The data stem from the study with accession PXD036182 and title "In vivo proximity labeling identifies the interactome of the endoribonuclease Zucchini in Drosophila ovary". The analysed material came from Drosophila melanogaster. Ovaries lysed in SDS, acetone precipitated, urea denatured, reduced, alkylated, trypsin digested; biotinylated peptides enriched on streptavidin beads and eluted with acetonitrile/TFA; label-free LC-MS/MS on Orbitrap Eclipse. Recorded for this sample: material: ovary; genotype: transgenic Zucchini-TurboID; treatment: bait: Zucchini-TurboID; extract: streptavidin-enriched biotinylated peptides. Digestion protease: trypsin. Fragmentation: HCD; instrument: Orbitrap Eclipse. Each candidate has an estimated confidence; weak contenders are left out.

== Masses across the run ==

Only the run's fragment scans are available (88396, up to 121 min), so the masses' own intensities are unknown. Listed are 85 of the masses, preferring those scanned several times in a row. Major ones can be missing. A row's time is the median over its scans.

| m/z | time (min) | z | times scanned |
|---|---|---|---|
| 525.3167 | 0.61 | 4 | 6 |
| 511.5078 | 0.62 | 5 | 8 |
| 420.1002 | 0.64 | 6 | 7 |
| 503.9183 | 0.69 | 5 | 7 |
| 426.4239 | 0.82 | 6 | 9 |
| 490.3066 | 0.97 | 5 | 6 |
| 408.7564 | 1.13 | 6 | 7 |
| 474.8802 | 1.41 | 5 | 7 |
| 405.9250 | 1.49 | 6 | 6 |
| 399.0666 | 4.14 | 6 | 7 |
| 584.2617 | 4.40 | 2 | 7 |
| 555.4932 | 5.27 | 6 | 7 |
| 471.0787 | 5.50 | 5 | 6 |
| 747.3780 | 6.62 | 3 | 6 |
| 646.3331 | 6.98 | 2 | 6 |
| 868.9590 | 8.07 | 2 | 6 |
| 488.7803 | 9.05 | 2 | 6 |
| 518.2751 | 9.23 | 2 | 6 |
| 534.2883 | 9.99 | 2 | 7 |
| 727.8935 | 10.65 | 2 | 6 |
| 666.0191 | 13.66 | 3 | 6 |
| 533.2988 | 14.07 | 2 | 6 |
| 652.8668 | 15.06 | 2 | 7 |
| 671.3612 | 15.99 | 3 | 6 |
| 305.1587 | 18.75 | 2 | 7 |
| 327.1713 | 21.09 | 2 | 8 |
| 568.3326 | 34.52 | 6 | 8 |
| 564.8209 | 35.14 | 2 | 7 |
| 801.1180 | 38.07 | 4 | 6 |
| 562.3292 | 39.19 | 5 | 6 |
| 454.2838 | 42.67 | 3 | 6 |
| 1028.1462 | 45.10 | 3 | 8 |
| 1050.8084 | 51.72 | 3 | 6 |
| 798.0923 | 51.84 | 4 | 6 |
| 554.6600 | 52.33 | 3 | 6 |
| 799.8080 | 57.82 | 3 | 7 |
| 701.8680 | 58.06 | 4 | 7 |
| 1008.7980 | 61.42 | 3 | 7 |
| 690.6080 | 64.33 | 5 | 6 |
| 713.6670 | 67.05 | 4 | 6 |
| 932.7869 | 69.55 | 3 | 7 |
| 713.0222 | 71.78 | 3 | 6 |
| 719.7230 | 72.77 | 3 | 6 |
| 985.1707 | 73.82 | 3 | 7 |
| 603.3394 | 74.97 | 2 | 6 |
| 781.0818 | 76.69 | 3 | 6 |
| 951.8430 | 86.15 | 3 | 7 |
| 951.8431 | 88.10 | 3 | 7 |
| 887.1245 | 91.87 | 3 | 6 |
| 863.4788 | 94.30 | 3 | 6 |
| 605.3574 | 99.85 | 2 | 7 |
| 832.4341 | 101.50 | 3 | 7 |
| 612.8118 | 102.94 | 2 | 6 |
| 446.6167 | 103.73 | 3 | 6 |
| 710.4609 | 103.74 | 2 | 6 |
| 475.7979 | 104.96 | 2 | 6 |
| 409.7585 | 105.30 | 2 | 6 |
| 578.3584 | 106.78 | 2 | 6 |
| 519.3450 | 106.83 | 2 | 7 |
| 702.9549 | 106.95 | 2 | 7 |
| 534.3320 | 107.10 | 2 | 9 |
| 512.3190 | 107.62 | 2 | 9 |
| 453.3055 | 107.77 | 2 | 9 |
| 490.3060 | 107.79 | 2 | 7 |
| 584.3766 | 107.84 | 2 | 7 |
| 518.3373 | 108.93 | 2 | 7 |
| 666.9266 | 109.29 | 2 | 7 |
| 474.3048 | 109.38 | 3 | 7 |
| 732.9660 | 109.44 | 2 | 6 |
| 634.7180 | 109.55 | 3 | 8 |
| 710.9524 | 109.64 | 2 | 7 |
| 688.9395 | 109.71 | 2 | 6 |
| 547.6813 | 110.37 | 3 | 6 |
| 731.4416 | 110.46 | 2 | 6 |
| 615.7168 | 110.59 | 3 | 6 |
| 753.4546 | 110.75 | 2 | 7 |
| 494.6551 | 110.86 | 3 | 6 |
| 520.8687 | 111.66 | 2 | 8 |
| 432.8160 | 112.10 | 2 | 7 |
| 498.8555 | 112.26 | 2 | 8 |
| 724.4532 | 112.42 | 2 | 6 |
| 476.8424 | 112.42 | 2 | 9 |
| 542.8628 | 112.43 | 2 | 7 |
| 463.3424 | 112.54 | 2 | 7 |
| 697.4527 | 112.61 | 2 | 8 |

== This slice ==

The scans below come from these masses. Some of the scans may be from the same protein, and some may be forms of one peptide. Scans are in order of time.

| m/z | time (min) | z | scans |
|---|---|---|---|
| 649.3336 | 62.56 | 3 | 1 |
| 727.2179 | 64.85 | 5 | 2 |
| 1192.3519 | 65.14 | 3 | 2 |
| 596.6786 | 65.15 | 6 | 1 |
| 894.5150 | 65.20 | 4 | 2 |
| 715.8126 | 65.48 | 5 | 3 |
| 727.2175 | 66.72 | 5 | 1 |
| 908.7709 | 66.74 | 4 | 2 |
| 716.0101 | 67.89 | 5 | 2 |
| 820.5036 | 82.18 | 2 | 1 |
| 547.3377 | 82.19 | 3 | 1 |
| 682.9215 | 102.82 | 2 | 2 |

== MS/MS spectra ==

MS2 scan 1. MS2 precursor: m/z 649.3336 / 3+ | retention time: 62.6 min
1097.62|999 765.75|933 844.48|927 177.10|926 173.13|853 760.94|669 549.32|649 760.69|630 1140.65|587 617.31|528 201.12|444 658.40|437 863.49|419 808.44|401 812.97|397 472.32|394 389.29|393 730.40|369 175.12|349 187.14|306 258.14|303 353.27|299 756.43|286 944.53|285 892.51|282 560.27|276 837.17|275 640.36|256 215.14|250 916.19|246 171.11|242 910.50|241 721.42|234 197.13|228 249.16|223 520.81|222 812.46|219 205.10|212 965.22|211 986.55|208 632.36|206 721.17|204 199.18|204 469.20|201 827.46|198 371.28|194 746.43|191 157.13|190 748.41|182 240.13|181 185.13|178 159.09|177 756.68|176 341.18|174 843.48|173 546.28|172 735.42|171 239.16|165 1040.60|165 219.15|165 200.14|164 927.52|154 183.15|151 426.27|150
What each peak is: 1140.65: y10, 617.31: y5, 730.40: y6, 175.12: y1, 944.53: y8, 843.48: y7, 546.28: y4
Peptide candidates:
1. MDPEGYIPVTLIASFHR - 0.90

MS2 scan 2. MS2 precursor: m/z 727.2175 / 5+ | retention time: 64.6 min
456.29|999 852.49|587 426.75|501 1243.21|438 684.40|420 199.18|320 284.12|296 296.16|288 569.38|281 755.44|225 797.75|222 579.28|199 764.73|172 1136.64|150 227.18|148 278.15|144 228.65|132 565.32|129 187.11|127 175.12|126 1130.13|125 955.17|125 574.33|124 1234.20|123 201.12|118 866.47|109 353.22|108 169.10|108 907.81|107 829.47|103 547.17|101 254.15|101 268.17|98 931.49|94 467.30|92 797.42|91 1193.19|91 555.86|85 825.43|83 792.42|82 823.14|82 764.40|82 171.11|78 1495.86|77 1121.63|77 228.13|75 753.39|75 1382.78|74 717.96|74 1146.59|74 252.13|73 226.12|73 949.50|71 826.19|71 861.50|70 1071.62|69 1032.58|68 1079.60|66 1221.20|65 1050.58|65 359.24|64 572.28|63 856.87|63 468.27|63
What each peak is: 456.29: y4, 852.49: y8, 426.75: y8++, 1243.21: b21++, 684.40: y6, 199.18: a2, 284.12: internal PAD, 296.16: internal TPP, 569.38: y5, 755.44: y7, 579.28: internal PPTPAD, 1136.64: b10, 227.18: b2, 278.15: internal TPP-H2O, 228.65: y4++, 565.32: y11-H2O++, 175.12: y1, 574.33: y11++, 1234.20: b21-H2O++, 169.10: internal PA, 1495.86: b13, 1382.78: b12, 226.12: internal PQ, 861.50: b22+++, 1071.62: b18++, 1032.58: y10-H2O, 1050.58: y10, 359.24: y3, 468.27: y9-H2O++
Peptide candidates:
1. LLTQARPQLDVFLK[Carbamidomethyl]YAKVELTPPTPADIPAIR - 0.20
2. LLTQARPQLDVFLKYAK[Carbamidomethyl]VELTPPTPADIPAIR - 0.20

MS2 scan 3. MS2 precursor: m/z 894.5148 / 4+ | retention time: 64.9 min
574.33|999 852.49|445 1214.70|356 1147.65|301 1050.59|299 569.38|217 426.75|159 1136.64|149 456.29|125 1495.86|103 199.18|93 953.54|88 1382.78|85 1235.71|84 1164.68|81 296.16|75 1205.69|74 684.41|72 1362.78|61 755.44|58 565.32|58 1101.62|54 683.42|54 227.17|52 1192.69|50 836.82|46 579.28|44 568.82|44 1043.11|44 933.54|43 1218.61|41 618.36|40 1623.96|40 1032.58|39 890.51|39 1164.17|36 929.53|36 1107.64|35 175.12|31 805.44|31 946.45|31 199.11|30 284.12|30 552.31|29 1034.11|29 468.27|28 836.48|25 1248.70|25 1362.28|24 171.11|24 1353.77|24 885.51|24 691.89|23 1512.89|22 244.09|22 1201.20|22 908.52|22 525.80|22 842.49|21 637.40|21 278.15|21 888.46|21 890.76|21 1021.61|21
What each peak is: 574.33: y11++, 852.49: y8, 1214.70: b21++, 1147.65: y11, 1050.59: y10, 569.38: y5, 426.75: y8++, 1136.64: b10, 456.29: y4, 1495.86: b13, 199.18: a2, 953.54: y9, 1382.78: b12, 1235.71: b11, 1164.68: b20++ isotope, 296.16: internal TPP, 1205.69: b21-H2O++, 684.41: y6, 1362.78: b24++ isotope, 755.44: y7, 565.32: y11-H2O++, 683.42: b6, 227.17: b2, 579.28: internal PPTPAD, 568.82: b10++, 1043.11: b18++, 618.36: b11++, 1623.96: b14, 1032.58: y10-H2O, 890.51: b8-H2O, 1164.17: b20++, 929.53: b16++, 1107.64: b19++, 175.12: y1, 199.11: internal TP, 284.12: internal PAD, 552.31: internal FLKY, 1034.11: b18-H2O++, 468.27: y9-H2O++, 1248.70: y12, 1362.28: b24++, 171.11: internal TP-CO, 1353.77: b24-NH3++, 885.51: b15-NH3++, 691.89: b12++, 908.52: b8, 525.80: y10++, 842.49: b22+++, 278.15: internal TPP-H2O, 1021.61: b9
Peptide candidates:
1. LLTQARPQLDVFLKYAKVELTPPTPADIPAIR - 0.99

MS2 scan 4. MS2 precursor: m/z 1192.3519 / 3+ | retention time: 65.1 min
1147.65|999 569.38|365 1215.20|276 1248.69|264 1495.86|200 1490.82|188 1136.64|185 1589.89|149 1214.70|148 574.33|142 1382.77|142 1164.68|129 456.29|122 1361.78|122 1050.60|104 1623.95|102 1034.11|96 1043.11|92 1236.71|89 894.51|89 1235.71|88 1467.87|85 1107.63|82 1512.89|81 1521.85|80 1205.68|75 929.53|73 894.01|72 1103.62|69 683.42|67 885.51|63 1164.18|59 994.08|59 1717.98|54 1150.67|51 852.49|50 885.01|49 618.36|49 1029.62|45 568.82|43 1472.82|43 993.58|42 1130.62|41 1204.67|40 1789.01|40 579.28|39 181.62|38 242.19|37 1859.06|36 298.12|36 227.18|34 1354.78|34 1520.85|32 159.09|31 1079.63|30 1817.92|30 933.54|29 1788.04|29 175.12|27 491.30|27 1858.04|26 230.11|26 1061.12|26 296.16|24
Same neutral mass as scan 3, in a different charge state and at about the same time. Shared peaks include scan 3's y1, y4, y5, y8, y10, y11, y11++ and y12.
What each peak is: 1147.65: y11, 569.38: y5, 1215.20: b21++ isotope, 1248.69: y12, 1495.86: b13, 1490.82: y14, 1136.64: b10, 1589.89: y15, 1214.70: b21++, 574.33: y11++, 1382.77: b12, 1164.68: b20++ isotope, 456.29: y4, 1361.78: y13, 1050.60: y10, 1623.95: b14, 1034.11: b18-H2O++, 1043.11: b18++, 1236.71: b11 isotope, 894.51: b15++ isotope, 1235.71: b11, 1467.87: a13, 1107.63: b19++, 929.53: b16++, 894.01: b15++, 683.42: b6, 885.51: b15-NH3++, 1164.18: b20++, 994.08: b17++ isotope, 1717.98: y16, 852.49: y8, 885.01: b15-H2O++, 618.36: b11++, 568.82: b10++, 1472.82: y14-H2O, 993.58: b17++, 1130.62: y11-NH3, 1789.01: y17, 579.28: internal PPTPAD, 242.19: internal LK, 1859.06: b16 isotope, 227.18: b2, 1354.78: a12, 175.12: y1, 491.30: internal KYAK, 1858.04: b16, 230.11: internal TQ, 296.16: internal TPP
Peptide candidates:
1. LLTQARPQLDVFLKYAKVELTPPTPADIPAIR - 0.99

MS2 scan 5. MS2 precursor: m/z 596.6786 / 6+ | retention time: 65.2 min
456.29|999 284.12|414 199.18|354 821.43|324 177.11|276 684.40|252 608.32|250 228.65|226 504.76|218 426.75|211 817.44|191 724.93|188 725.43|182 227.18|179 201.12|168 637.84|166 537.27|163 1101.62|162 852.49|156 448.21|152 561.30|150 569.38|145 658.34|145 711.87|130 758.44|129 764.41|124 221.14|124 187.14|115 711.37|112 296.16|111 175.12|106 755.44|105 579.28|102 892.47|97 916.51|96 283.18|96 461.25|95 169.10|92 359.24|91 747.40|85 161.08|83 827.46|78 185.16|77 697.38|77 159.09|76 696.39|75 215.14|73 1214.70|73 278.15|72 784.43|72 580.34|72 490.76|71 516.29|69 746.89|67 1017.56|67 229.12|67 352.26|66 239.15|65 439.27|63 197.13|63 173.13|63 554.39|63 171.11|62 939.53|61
The same neutral mass as scan 3, at another charge and at about the same time. Shared peaks include scan 3's b21++, y1, y4, y5, y6, y7, y8 and y8++.
What each peak is: 456.29: y4, 284.12: internal PAD, 199.18: a2, 684.40: y6, 228.65: y4++, 426.75: y8++, 227.18: b2, 852.49: y8, 569.38: y5, 296.16: internal TPP, 175.12: y1, 755.44: y7, 579.28: internal PPTPAD, 359.24: y3, 1214.70: b21++, 278.15: internal TPP-H2O, 439.27: y4-NH3
Peptide candidates:
1. LLTQARPQLDVFLKYAKVELTPPTPADIPAIR - 0.90
Another precursor seems to contribute: GKDDKINYLIGGFAAGGVFGAWK (4+, m/z 596.82): 461.25: y4, 608.32: y5, 764.41: y7, 821.43: y8, 892.47: y9

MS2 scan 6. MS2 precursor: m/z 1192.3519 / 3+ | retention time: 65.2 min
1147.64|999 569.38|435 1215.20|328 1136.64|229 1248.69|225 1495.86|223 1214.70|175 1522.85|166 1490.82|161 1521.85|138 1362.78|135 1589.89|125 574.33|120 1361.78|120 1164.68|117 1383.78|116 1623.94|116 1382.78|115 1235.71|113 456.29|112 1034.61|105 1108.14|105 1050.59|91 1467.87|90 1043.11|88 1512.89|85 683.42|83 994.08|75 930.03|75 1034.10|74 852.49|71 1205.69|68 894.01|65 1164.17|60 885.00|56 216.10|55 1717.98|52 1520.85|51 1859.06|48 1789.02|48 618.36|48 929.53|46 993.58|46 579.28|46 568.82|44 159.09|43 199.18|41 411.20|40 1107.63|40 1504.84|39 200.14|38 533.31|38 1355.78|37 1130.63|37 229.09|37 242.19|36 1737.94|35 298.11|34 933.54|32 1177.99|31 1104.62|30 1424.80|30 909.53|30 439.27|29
Same precursor as scan 4 and at about the same time. Shared peaks include that scan's y11, y11++, y12, y13, y14, y15, y16 and y17.
What each peak is: 1147.64: y11, 569.38: y5, 1215.20: b21++ isotope, 1136.64: b10, 1248.69: y12, 1495.86: b13, 1214.70: b21++, 1490.82: y14, 1362.78: y13 isotope, 1589.89: y15, 574.33: y11++, 1361.78: y13, 1164.68: b20++ isotope, 1383.78: b12 isotope, 1623.94: b14, 1382.78: b12, 1235.71: b11, 456.29: y4, 1034.61: b18-NH3++, 1050.59: y10, 1467.87: a13, 1043.11: b18++, 683.42: b6, 994.08: b17++ isotope, 930.03: b16++ isotope, 1034.10: b18-H2O++, 852.49: y8, 1205.69: b21-H2O++, 894.01: b15++, 1164.17: b20++, 885.00: b15-H2O++, 1717.98: y16, 1789.02: y17, 618.36: b11++, 929.53: b16++, 993.58: b17++, 579.28: internal PPTPAD, 568.82: b10++, 199.18: a2, 1107.63: b19++, 200.14: internal AK, 1130.63: y11-NH3, 242.19: internal LK, 439.27: y4-NH3
Peptide candidates:
1. LLTQARPQLDVFLKYAKVELTPPTPADIPAIR - 0.99

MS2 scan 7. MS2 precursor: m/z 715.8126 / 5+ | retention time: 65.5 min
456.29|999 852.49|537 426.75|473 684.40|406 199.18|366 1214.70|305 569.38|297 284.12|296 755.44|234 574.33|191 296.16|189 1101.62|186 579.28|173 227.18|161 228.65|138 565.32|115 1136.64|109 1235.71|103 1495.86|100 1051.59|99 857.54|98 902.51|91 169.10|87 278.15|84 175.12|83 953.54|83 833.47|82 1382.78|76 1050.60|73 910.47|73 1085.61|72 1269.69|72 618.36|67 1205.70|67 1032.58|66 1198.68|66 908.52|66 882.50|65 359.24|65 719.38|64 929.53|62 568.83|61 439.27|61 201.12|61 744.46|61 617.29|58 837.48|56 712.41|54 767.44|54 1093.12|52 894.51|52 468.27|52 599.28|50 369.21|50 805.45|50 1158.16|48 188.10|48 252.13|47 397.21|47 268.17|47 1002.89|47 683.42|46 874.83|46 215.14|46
The same neutral mass as scan 5, in a different charge state and at about the same time. Shared peaks include scan 5's y3, y4, y4++, y5, y6, y7, y8 and y8++.
What each peak is: 456.29: y4, 852.49: y8, 426.75: y8++, 684.40: y6, 199.18: a2, 1214.70: b21++, 569.38: y5, 284.12: internal PAD, 755.44: y7, 574.33: y11++, 296.16: internal TPP, 579.28: internal PPTPAD, 227.18: b2, 228.65: y4++, 565.32: y11-H2O++, 1136.64: b10, 1235.71: b11, 1495.86: b13, 169.10: internal PA, 278.15: internal TPP-H2O, 175.12: y1, 953.54: y9, 1382.78: b12, 1050.60: y10, 618.36: b11++, 1205.70: b21-H2O++, 1032.58: y10-H2O, 359.24: y3, 929.53: b16++, 568.83: b10++, 439.27: y4-NH3, 712.41: precursor-NH3^5, 894.51: precursor++++, 468.27: y9-H2O++, 397.21: internal TPPT, 1002.89: b27+++, 683.42: b6, 215.14: internal LT
Peptide candidates:
1. LLTQARPQLDVFLKYAKVELTPPTPADIPAIR - 0.99

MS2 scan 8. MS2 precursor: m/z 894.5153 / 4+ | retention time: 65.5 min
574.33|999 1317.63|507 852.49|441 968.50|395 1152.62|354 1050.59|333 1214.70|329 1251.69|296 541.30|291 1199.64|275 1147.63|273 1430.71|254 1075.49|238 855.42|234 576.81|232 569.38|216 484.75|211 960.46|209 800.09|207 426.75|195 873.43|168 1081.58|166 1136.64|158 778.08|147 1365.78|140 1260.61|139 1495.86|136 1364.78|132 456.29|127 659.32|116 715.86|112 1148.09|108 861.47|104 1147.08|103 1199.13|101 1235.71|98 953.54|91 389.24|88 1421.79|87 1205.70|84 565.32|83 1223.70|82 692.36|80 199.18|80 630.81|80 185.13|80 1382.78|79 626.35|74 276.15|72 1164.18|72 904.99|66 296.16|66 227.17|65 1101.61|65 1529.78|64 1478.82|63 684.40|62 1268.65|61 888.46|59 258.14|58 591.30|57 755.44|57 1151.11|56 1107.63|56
The same neutral mass as scan 4, at another charge and at about the same time. The peaks in common include that scan's b19++, b20++, b21++, y4, y5, y8, y10 and y11++.
What each peak is: 574.33: y11++, 852.49: y8, 1050.59: y10, 1214.70: b21++, 569.38: y5, 426.75: y8++, 1136.64: b10, 1365.78: b12-H2O isotope, 1495.86: b13, 1364.78: b12-H2O, 456.29: y4, 1235.71: b11, 953.54: y9, 1205.70: b21-H2O++, 565.32: y11-H2O++, 199.18: a2, 185.13: internal AI, 1382.78: b12, 1164.18: b20++, 296.16: internal TPP, 227.17: b2, 684.40: y6, 755.44: y7, 1107.63: b19++
Peptide candidates:
1. LLTQARPQLDVFLKYAKVELTPPTPADIPAIR - 0.90
Another precursor seems to contribute: MRYVAAYLLAVLGGKDSPANSDLEK (3+, m/z 894.47): 276.15: y2, 389.24: y3, 591.30: y5, 692.36: b6, 855.42: b7, 873.43: y8, 960.46: y9, 968.50: b8, 1075.49: y10, 1081.58: b9, 1152.62: b10, 1251.69: b11, 1260.61: y12, 1317.63: y13, 1421.79: b13, 1430.71: y14, 1478.82: b14, 1529.78: y15

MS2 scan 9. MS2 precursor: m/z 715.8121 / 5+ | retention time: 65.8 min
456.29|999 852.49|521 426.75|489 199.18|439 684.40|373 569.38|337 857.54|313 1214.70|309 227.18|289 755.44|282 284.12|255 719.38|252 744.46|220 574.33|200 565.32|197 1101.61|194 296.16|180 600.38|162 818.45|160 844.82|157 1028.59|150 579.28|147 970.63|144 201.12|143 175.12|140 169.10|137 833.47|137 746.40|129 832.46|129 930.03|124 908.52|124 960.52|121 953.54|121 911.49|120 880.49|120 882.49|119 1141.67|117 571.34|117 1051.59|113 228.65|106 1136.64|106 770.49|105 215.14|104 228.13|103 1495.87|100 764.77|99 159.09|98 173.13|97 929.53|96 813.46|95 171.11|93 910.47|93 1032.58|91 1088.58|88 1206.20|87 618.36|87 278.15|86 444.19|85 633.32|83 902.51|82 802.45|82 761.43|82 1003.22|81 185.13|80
The same precursor as scan 7 and at about the same time. Shared peaks include scan 7's y4++, y5, y6, y7, y8, y8++, y9 and y11++.
What each peak is: 456.29: y4, 852.49: y8, 426.75: y8++, 199.18: a2, 684.40: y6, 569.38: y5, 1214.70: b21++, 227.18: b2, 755.44: y7, 284.12: internal PAD, 574.33: y11++, 565.32: y11-H2O++, 296.16: internal TPP, 579.28: internal PPTPAD, 175.12: y1, 169.10: internal PA, 930.03: b16++ isotope, 953.54: y9, 228.65: y4++, 1136.64: b10, 215.14: internal LT, 1495.87: b13, 929.53: b16++, 1032.58: y10-H2O, 618.36: b11++, 278.15: internal TPP-H2O
Peptide candidates:
1. LLTQARPQLDVFLKYAKVELTPPTPADIPAIR - 0.90
Another precursor seems to contribute: LADSKWFIVGAGAIGC[Carbamidomethyl]ELLK (3+, m/z 716.72): 185.13: b2, 719.38: y6, 832.46: y7, 960.52: y9, 1088.58: y11

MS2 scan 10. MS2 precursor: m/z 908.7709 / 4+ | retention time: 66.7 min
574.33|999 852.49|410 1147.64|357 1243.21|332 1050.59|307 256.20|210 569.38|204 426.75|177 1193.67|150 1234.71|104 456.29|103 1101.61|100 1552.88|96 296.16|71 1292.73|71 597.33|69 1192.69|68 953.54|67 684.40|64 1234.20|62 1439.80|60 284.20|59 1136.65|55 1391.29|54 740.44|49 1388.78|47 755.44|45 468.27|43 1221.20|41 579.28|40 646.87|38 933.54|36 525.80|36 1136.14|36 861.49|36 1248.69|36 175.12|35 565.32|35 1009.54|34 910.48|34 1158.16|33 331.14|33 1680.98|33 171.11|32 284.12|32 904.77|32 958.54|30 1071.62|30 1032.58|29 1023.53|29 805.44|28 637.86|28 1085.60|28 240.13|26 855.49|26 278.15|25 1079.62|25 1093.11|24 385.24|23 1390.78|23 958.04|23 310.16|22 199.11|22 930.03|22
Relative to scan 4, the neutral mass is about 57.02 Da heavier. Recurring here: scan 4's y1, y4, y5, y8, y10, y11, y11++ and y12. Moved by the same mass, divided by the ion's charge: that scan's b2 to 284.20, b6 to 740.44, b10 to 1193.67, b10++ to 597.33, b11 to 1292.73.
What each peak is: 574.33: y11++, 852.49: y8, 1147.64: y11, 1243.21: b21++, 1050.59: y10, 256.20: a2, 569.38: y5, 426.75: y8++, 1193.67: b10, 1234.71: b21-NH3++, 456.29: y4, 1552.88: b13, 296.16: internal TPP, 1292.73: b11, 597.33: b10++, 1192.69: b20++, 953.54: y9, 684.40: y6, 1234.20: b21-H2O++, 1439.80: b12, 284.20: b2, 1136.65: b19++ isotope, 1391.29: b24++ isotope, 740.44: b6, 755.44: y7, 468.27: y9-H2O++, 579.28: internal PPTPAD, 646.87: b11++, 525.80: y10++, 1136.14: b19++, 861.49: b22+++, 1248.69: y12, 175.12: y1, 565.32: y11-H2O++, 1680.98: b14, 171.11: b1, 284.12: internal PAD, 958.54: b16++ isotope, 1071.62: b18++, 1032.58: y10-H2O, 637.86: b11-H2O++, 278.15: internal TPP-H2O, 385.24: b3, 1390.78: b24++, 958.04: b16++, 199.11: internal TP
Peptide candidates:
1. [Carbamidomethyl]-LLTQARPQLDVFLKYAKVELTPPTPADIPAIR - 0.70

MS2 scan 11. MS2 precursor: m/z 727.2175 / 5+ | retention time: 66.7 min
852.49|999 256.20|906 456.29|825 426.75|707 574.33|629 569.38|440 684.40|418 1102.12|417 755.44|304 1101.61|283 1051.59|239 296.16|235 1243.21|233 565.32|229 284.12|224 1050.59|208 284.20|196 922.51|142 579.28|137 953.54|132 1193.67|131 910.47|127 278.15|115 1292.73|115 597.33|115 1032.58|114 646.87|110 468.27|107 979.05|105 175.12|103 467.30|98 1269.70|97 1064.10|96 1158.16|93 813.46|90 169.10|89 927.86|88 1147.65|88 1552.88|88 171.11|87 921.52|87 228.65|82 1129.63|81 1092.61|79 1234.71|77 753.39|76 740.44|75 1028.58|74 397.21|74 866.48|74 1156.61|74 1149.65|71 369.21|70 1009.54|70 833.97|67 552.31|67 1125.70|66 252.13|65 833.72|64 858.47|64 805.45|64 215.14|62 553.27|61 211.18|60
Relative to scan 4, this peptide measures about 57.02 Da heavier. The peaks in common include scan 4's y1, y4, y5, y8, y10, y11 and y11++. Moved by the same mass, divided by the ion's charge: scan 4's b2 to 284.20, b6 to 740.44, b10 to 1193.67, b10++ to 597.33, b11 to 1292.73.
What each peak is: 852.49: y8, 256.20: a2, 456.29: y4, 426.75: y8++, 574.33: y11++, 569.38: y5, 684.40: y6, 755.44: y7, 1051.59: y10 isotope, 296.16: internal TPP, 1243.21: b21++, 565.32: y11-H2O++, 284.12: internal PAD, 1050.59: y10, 284.20: b2, 579.28: internal PPTPAD, 953.54: y9, 1193.67: b10, 278.15: internal TPP-H2O, 1292.73: b11, 597.33: b10++, 1032.58: y10-H2O, 646.87: b11++, 468.27: y9-H2O++, 175.12: y1, 169.10: internal PA, 1147.65: y11, 1552.88: b13, 171.11: b1, 228.65: y4++, 1129.63: y11-H2O, 1234.71: b21-NH3++, 740.44: b6, 397.21: internal TPPT, 552.31: internal FLKY, 215.14: internal LT
Peptide candidates:
1. [Carbamidomethyl]-LLTQARPQLDVFLKYAKVELTPPTPADIPAIR - 0.85

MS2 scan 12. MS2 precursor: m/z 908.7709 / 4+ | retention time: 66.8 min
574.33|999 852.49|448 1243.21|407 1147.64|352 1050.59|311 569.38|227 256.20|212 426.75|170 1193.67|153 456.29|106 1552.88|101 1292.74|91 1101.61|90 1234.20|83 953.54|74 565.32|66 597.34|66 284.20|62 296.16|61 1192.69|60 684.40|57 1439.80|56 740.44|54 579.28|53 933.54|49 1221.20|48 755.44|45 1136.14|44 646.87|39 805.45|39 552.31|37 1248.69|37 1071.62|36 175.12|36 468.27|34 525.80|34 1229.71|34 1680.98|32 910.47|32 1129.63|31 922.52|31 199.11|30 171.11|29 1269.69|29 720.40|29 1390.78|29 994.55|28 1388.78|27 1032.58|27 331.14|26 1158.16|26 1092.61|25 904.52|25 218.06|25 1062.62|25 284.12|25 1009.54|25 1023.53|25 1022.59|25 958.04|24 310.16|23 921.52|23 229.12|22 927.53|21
Same neutral mass as scan 11, at another charge and at about the same time. The peaks in common include scan 11's y6, y7, y8, y8++, y9, y10, y11 and y11++.
What each peak is: 574.33: y11++, 852.49: y8, 1243.21: b21++, 1147.64: y11, 1050.59: y10, 569.38: y5, 256.20: a2, 426.75: y8++, 1193.67: b10, 456.29: y4, 1552.88: b13, 1292.74: b11, 1234.20: b21-H2O++, 953.54: y9, 565.32: y11-H2O++, 597.34: b10++, 284.20: b2, 296.16: internal TPP, 1192.69: b20++, 684.40: y6, 1439.80: b12, 740.44: b6, 579.28: internal PPTPAD, 755.44: y7, 1136.14: b19++, 646.87: b11++, 552.31: internal FLKY, 1248.69: y12, 1071.62: b18++, 175.12: y1, 468.27: y9-H2O++, 525.80: y10++, 1680.98: b14, 1129.63: y11-H2O, 922.52: b15++, 199.11: internal TP, 171.11: b1, 720.40: b12++, 1390.78: b24++, 1032.58: y10-H2O, 904.52: precursor-NH3++++, 1062.62: b18-H2O++, 284.12: internal PAD, 958.04: b16++, 229.12: internal LD, 927.53: b24+++
Peptide candidates:
1. [Carbamidomethyl]-LLTQARPQLDVFLKYAKVELTPPTPADIPAIR - 0.65

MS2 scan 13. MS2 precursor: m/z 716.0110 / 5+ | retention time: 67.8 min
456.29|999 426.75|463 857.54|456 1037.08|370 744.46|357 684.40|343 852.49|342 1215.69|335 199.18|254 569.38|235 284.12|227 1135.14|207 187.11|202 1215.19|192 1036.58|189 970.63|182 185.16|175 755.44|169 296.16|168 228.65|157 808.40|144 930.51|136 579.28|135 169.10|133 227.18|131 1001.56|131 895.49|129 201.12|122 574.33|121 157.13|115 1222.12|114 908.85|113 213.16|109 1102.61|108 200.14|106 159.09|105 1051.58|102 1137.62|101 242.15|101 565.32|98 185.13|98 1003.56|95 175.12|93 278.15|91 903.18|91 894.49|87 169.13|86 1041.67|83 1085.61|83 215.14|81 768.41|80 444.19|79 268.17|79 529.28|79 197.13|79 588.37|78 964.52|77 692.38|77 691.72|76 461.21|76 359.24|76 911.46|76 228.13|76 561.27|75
What each peak is: 456.29: y4, 426.75: y8++, 684.40: b6, 852.49: y8, 1215.69: b21++ isotope, 199.18: a2, 569.38: y5, 284.12: internal PAD, 1215.19: b21++, 755.44: y7, 296.16: internal TPP, 228.65: y4++, 579.28: internal PPTPAD, 227.18: b2, 574.33: y11++, 908.85: b24+++, 1137.62: b10, 565.32: y11-H2O++, 175.12: y1, 278.15: internal TPP-H2O, 692.38: b12++, 359.24: y3
Peptide candidates:
1. LLTQ[Deamidated]ARPQLDVFLKYAKVELTPPTPADIPAIR - 0.45
2. LLTQARPQ[Deamidated]LDVFLKYAKVELTPPTPADIPAIR - 0.40

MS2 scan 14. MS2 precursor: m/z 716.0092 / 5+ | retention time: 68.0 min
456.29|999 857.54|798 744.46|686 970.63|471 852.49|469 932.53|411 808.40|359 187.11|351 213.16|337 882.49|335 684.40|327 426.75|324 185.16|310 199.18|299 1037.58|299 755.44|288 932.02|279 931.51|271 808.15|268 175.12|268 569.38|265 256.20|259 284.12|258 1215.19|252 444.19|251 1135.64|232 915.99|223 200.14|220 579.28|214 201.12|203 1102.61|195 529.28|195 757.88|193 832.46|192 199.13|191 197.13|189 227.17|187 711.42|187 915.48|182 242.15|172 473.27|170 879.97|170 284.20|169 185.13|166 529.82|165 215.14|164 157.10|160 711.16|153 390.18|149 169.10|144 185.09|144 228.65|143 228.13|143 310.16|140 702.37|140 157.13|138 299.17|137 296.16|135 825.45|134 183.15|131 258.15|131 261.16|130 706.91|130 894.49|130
What each peak is: 456.29: y4, 852.49: y8, 932.53: y25+++, 684.40: b6, 426.75: y8++, 199.18: a2, 755.44: y7, 175.12: y1, 569.38: y5, 284.12: internal PAD, 1215.19: b21++, 579.28: internal PPTPAD, 227.17: b2, 228.65: y4++, 296.16: internal TPP
Peptide candidates:
1. LLTQ[Deamidated]ARPQLDVFLKYAKVELTPPTPADIPAIR - 0.45
2. LLTQARPQ[Deamidated]LDVFLKYAKVELTPPTPADIPAIR - 0.35

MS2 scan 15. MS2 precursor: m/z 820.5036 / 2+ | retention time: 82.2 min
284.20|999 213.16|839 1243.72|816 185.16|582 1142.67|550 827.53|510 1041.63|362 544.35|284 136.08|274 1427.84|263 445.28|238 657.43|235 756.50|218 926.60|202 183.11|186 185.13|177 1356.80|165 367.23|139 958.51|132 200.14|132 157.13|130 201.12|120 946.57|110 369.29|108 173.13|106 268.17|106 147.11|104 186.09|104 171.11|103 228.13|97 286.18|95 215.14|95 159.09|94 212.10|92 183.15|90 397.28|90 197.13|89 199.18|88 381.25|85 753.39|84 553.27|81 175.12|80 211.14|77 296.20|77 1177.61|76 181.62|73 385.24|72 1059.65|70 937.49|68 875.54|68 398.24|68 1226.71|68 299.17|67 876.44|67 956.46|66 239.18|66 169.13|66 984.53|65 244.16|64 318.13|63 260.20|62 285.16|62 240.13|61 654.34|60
What each peak is: 284.20: b3, 213.16: b2, 1243.72: y12, 185.16: a2, 1142.67: y11, 827.53: y8, 1041.63: y10, 544.35: y5, 1427.84: y14, 445.28: y4, 657.43: y6, 756.50: y7, 926.60: y9, 185.13: internal LA, 1356.80: y13, 157.13: internal LA-CO, 369.29: a4, 268.17: internal ALT-H2O, 147.11: y1, 171.11: internal VA, 286.18: internal ALT, 215.14: internal LT, 397.28: b4, 197.13: internal LT-H2O, 398.24: internal IVNA, 1226.71: y12-NH3, 299.17: internal NAI, 318.13: internal TTD, 260.20: y2
Peptide candidates:
1. VLALTTDVAVIVNAIK - 0.99
Another precursor seems to contribute: ANVAKATYAVMGLLIAYQVLKPK (3+, m/z 821.48): 186.09: b2, 244.16: y2, 285.16: b3, 875.54: y7, 946.57: y8, 1059.65: y9, 1177.61: b12

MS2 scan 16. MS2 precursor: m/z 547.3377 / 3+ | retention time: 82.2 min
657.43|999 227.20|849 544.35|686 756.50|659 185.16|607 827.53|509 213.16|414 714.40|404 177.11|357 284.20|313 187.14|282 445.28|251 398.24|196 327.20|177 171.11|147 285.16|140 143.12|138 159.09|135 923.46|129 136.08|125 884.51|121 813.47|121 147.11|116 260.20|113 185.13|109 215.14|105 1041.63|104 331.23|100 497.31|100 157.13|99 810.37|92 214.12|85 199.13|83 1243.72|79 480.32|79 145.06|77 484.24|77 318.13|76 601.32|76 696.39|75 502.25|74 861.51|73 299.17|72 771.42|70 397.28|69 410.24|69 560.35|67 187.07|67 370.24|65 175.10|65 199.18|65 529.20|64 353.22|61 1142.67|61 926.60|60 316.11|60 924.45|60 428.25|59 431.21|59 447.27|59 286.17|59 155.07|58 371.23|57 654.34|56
The same neutral mass as scan 15, in a different charge state and at about the same time. Shared peaks include that scan's y5, y6, y7, y8, y9, y10, y11 and y12.
What each peak is: 657.43: y6, 544.35: y5, 756.50: y7, 185.16: a2, 827.53: y8, 213.16: b2, 714.40: b7, 284.20: b3, 187.14: internal LT-CO, 445.28: y4, 398.24: internal IVNA, 327.20: internal IVN, 171.11: internal VA, 285.16: internal VNA, 143.12: internal VA-CO, 884.51: b9, 813.47: b8, 147.11: y1, 260.20: y2, 185.13: internal LA, 215.14: internal LT, 1041.63: y10, 331.23: y3, 157.13: internal LA-CO, 214.12: internal VN, 1243.72: y12, 480.32: b5-H2O, 318.13: internal TTD, 696.39: b7-H2O, 299.17: internal NAI, 397.28: b4, 1142.67: y11, 926.60: y9, 428.25: y4-NH3, 431.21: internal LTTD, 286.17: internal ALT
Peptide candidates:
1. VLALTTDVAVIVNAIK - 0.99

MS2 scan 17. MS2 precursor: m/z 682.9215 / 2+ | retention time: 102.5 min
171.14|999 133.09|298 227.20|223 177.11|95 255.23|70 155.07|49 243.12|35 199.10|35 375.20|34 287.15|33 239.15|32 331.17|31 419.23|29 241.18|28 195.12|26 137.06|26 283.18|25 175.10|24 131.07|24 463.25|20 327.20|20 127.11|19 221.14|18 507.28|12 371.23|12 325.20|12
What each peak is: no assignments
Peptide candidates: unidentified

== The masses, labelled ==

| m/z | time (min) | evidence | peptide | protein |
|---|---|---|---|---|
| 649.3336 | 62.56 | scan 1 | MDPEGYIPVTLIASFHR | larp |
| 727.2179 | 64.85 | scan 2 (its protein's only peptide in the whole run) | LLTQARPQLDVFLK[Carbamidomethyl]YAKVELTPPTPADIPAIR (only a guess) | ATPsynG, if the peptide is right (rests on one peptide) |
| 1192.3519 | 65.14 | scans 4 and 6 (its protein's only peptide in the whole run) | LLTQARPQLDVFLKYAKVELTPPTPADIPAIR | ATPsynG (rests on one peptide) |
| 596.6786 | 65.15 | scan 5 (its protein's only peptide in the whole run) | LLTQARPQLDVFLKYAKVELTPPTPADIPAIR | ATPsynG (rests on one peptide) |
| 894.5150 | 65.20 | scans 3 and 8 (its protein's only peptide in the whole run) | LLTQARPQLDVFLKYAKVELTPPTPADIPAIR | ATPsynG (rests on one peptide) |
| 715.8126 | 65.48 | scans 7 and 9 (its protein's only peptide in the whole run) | LLTQARPQLDVFLKYAKVELTPPTPADIPAIR | ATPsynG (rests on one peptide) |
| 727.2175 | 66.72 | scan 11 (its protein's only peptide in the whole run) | [Carbamidomethyl]-LLTQARPQLDVFLKYAKVELTPPTPADIPAIR | ATPsynG (rests on one peptide) |
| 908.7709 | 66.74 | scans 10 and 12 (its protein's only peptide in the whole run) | [Carbamidomethyl]-LLTQARPQLDVFLKYAKVELTPPTPADIPAIR (uncertain) | ATPsynG, if the peptide is right (rests on one peptide) |
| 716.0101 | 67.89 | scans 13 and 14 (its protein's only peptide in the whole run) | LLTQ[Deamidated]ARPQLDVFLKYAKVELTPPTPADIPAIR (site uncertain) | ATPsynG (rests on one peptide) |
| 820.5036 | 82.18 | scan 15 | VLALTTDVAVIVNAIK | larp |
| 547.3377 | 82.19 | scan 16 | VLALTTDVAVIVNAIK | larp |
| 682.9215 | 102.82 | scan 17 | unlabelled | - |

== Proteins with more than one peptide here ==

- Scans 1, 15 and 16: 2 peptides of La-related protein 1 (larp, Q9VAW5). These scans cover residues 756-788 of its 1673 residues.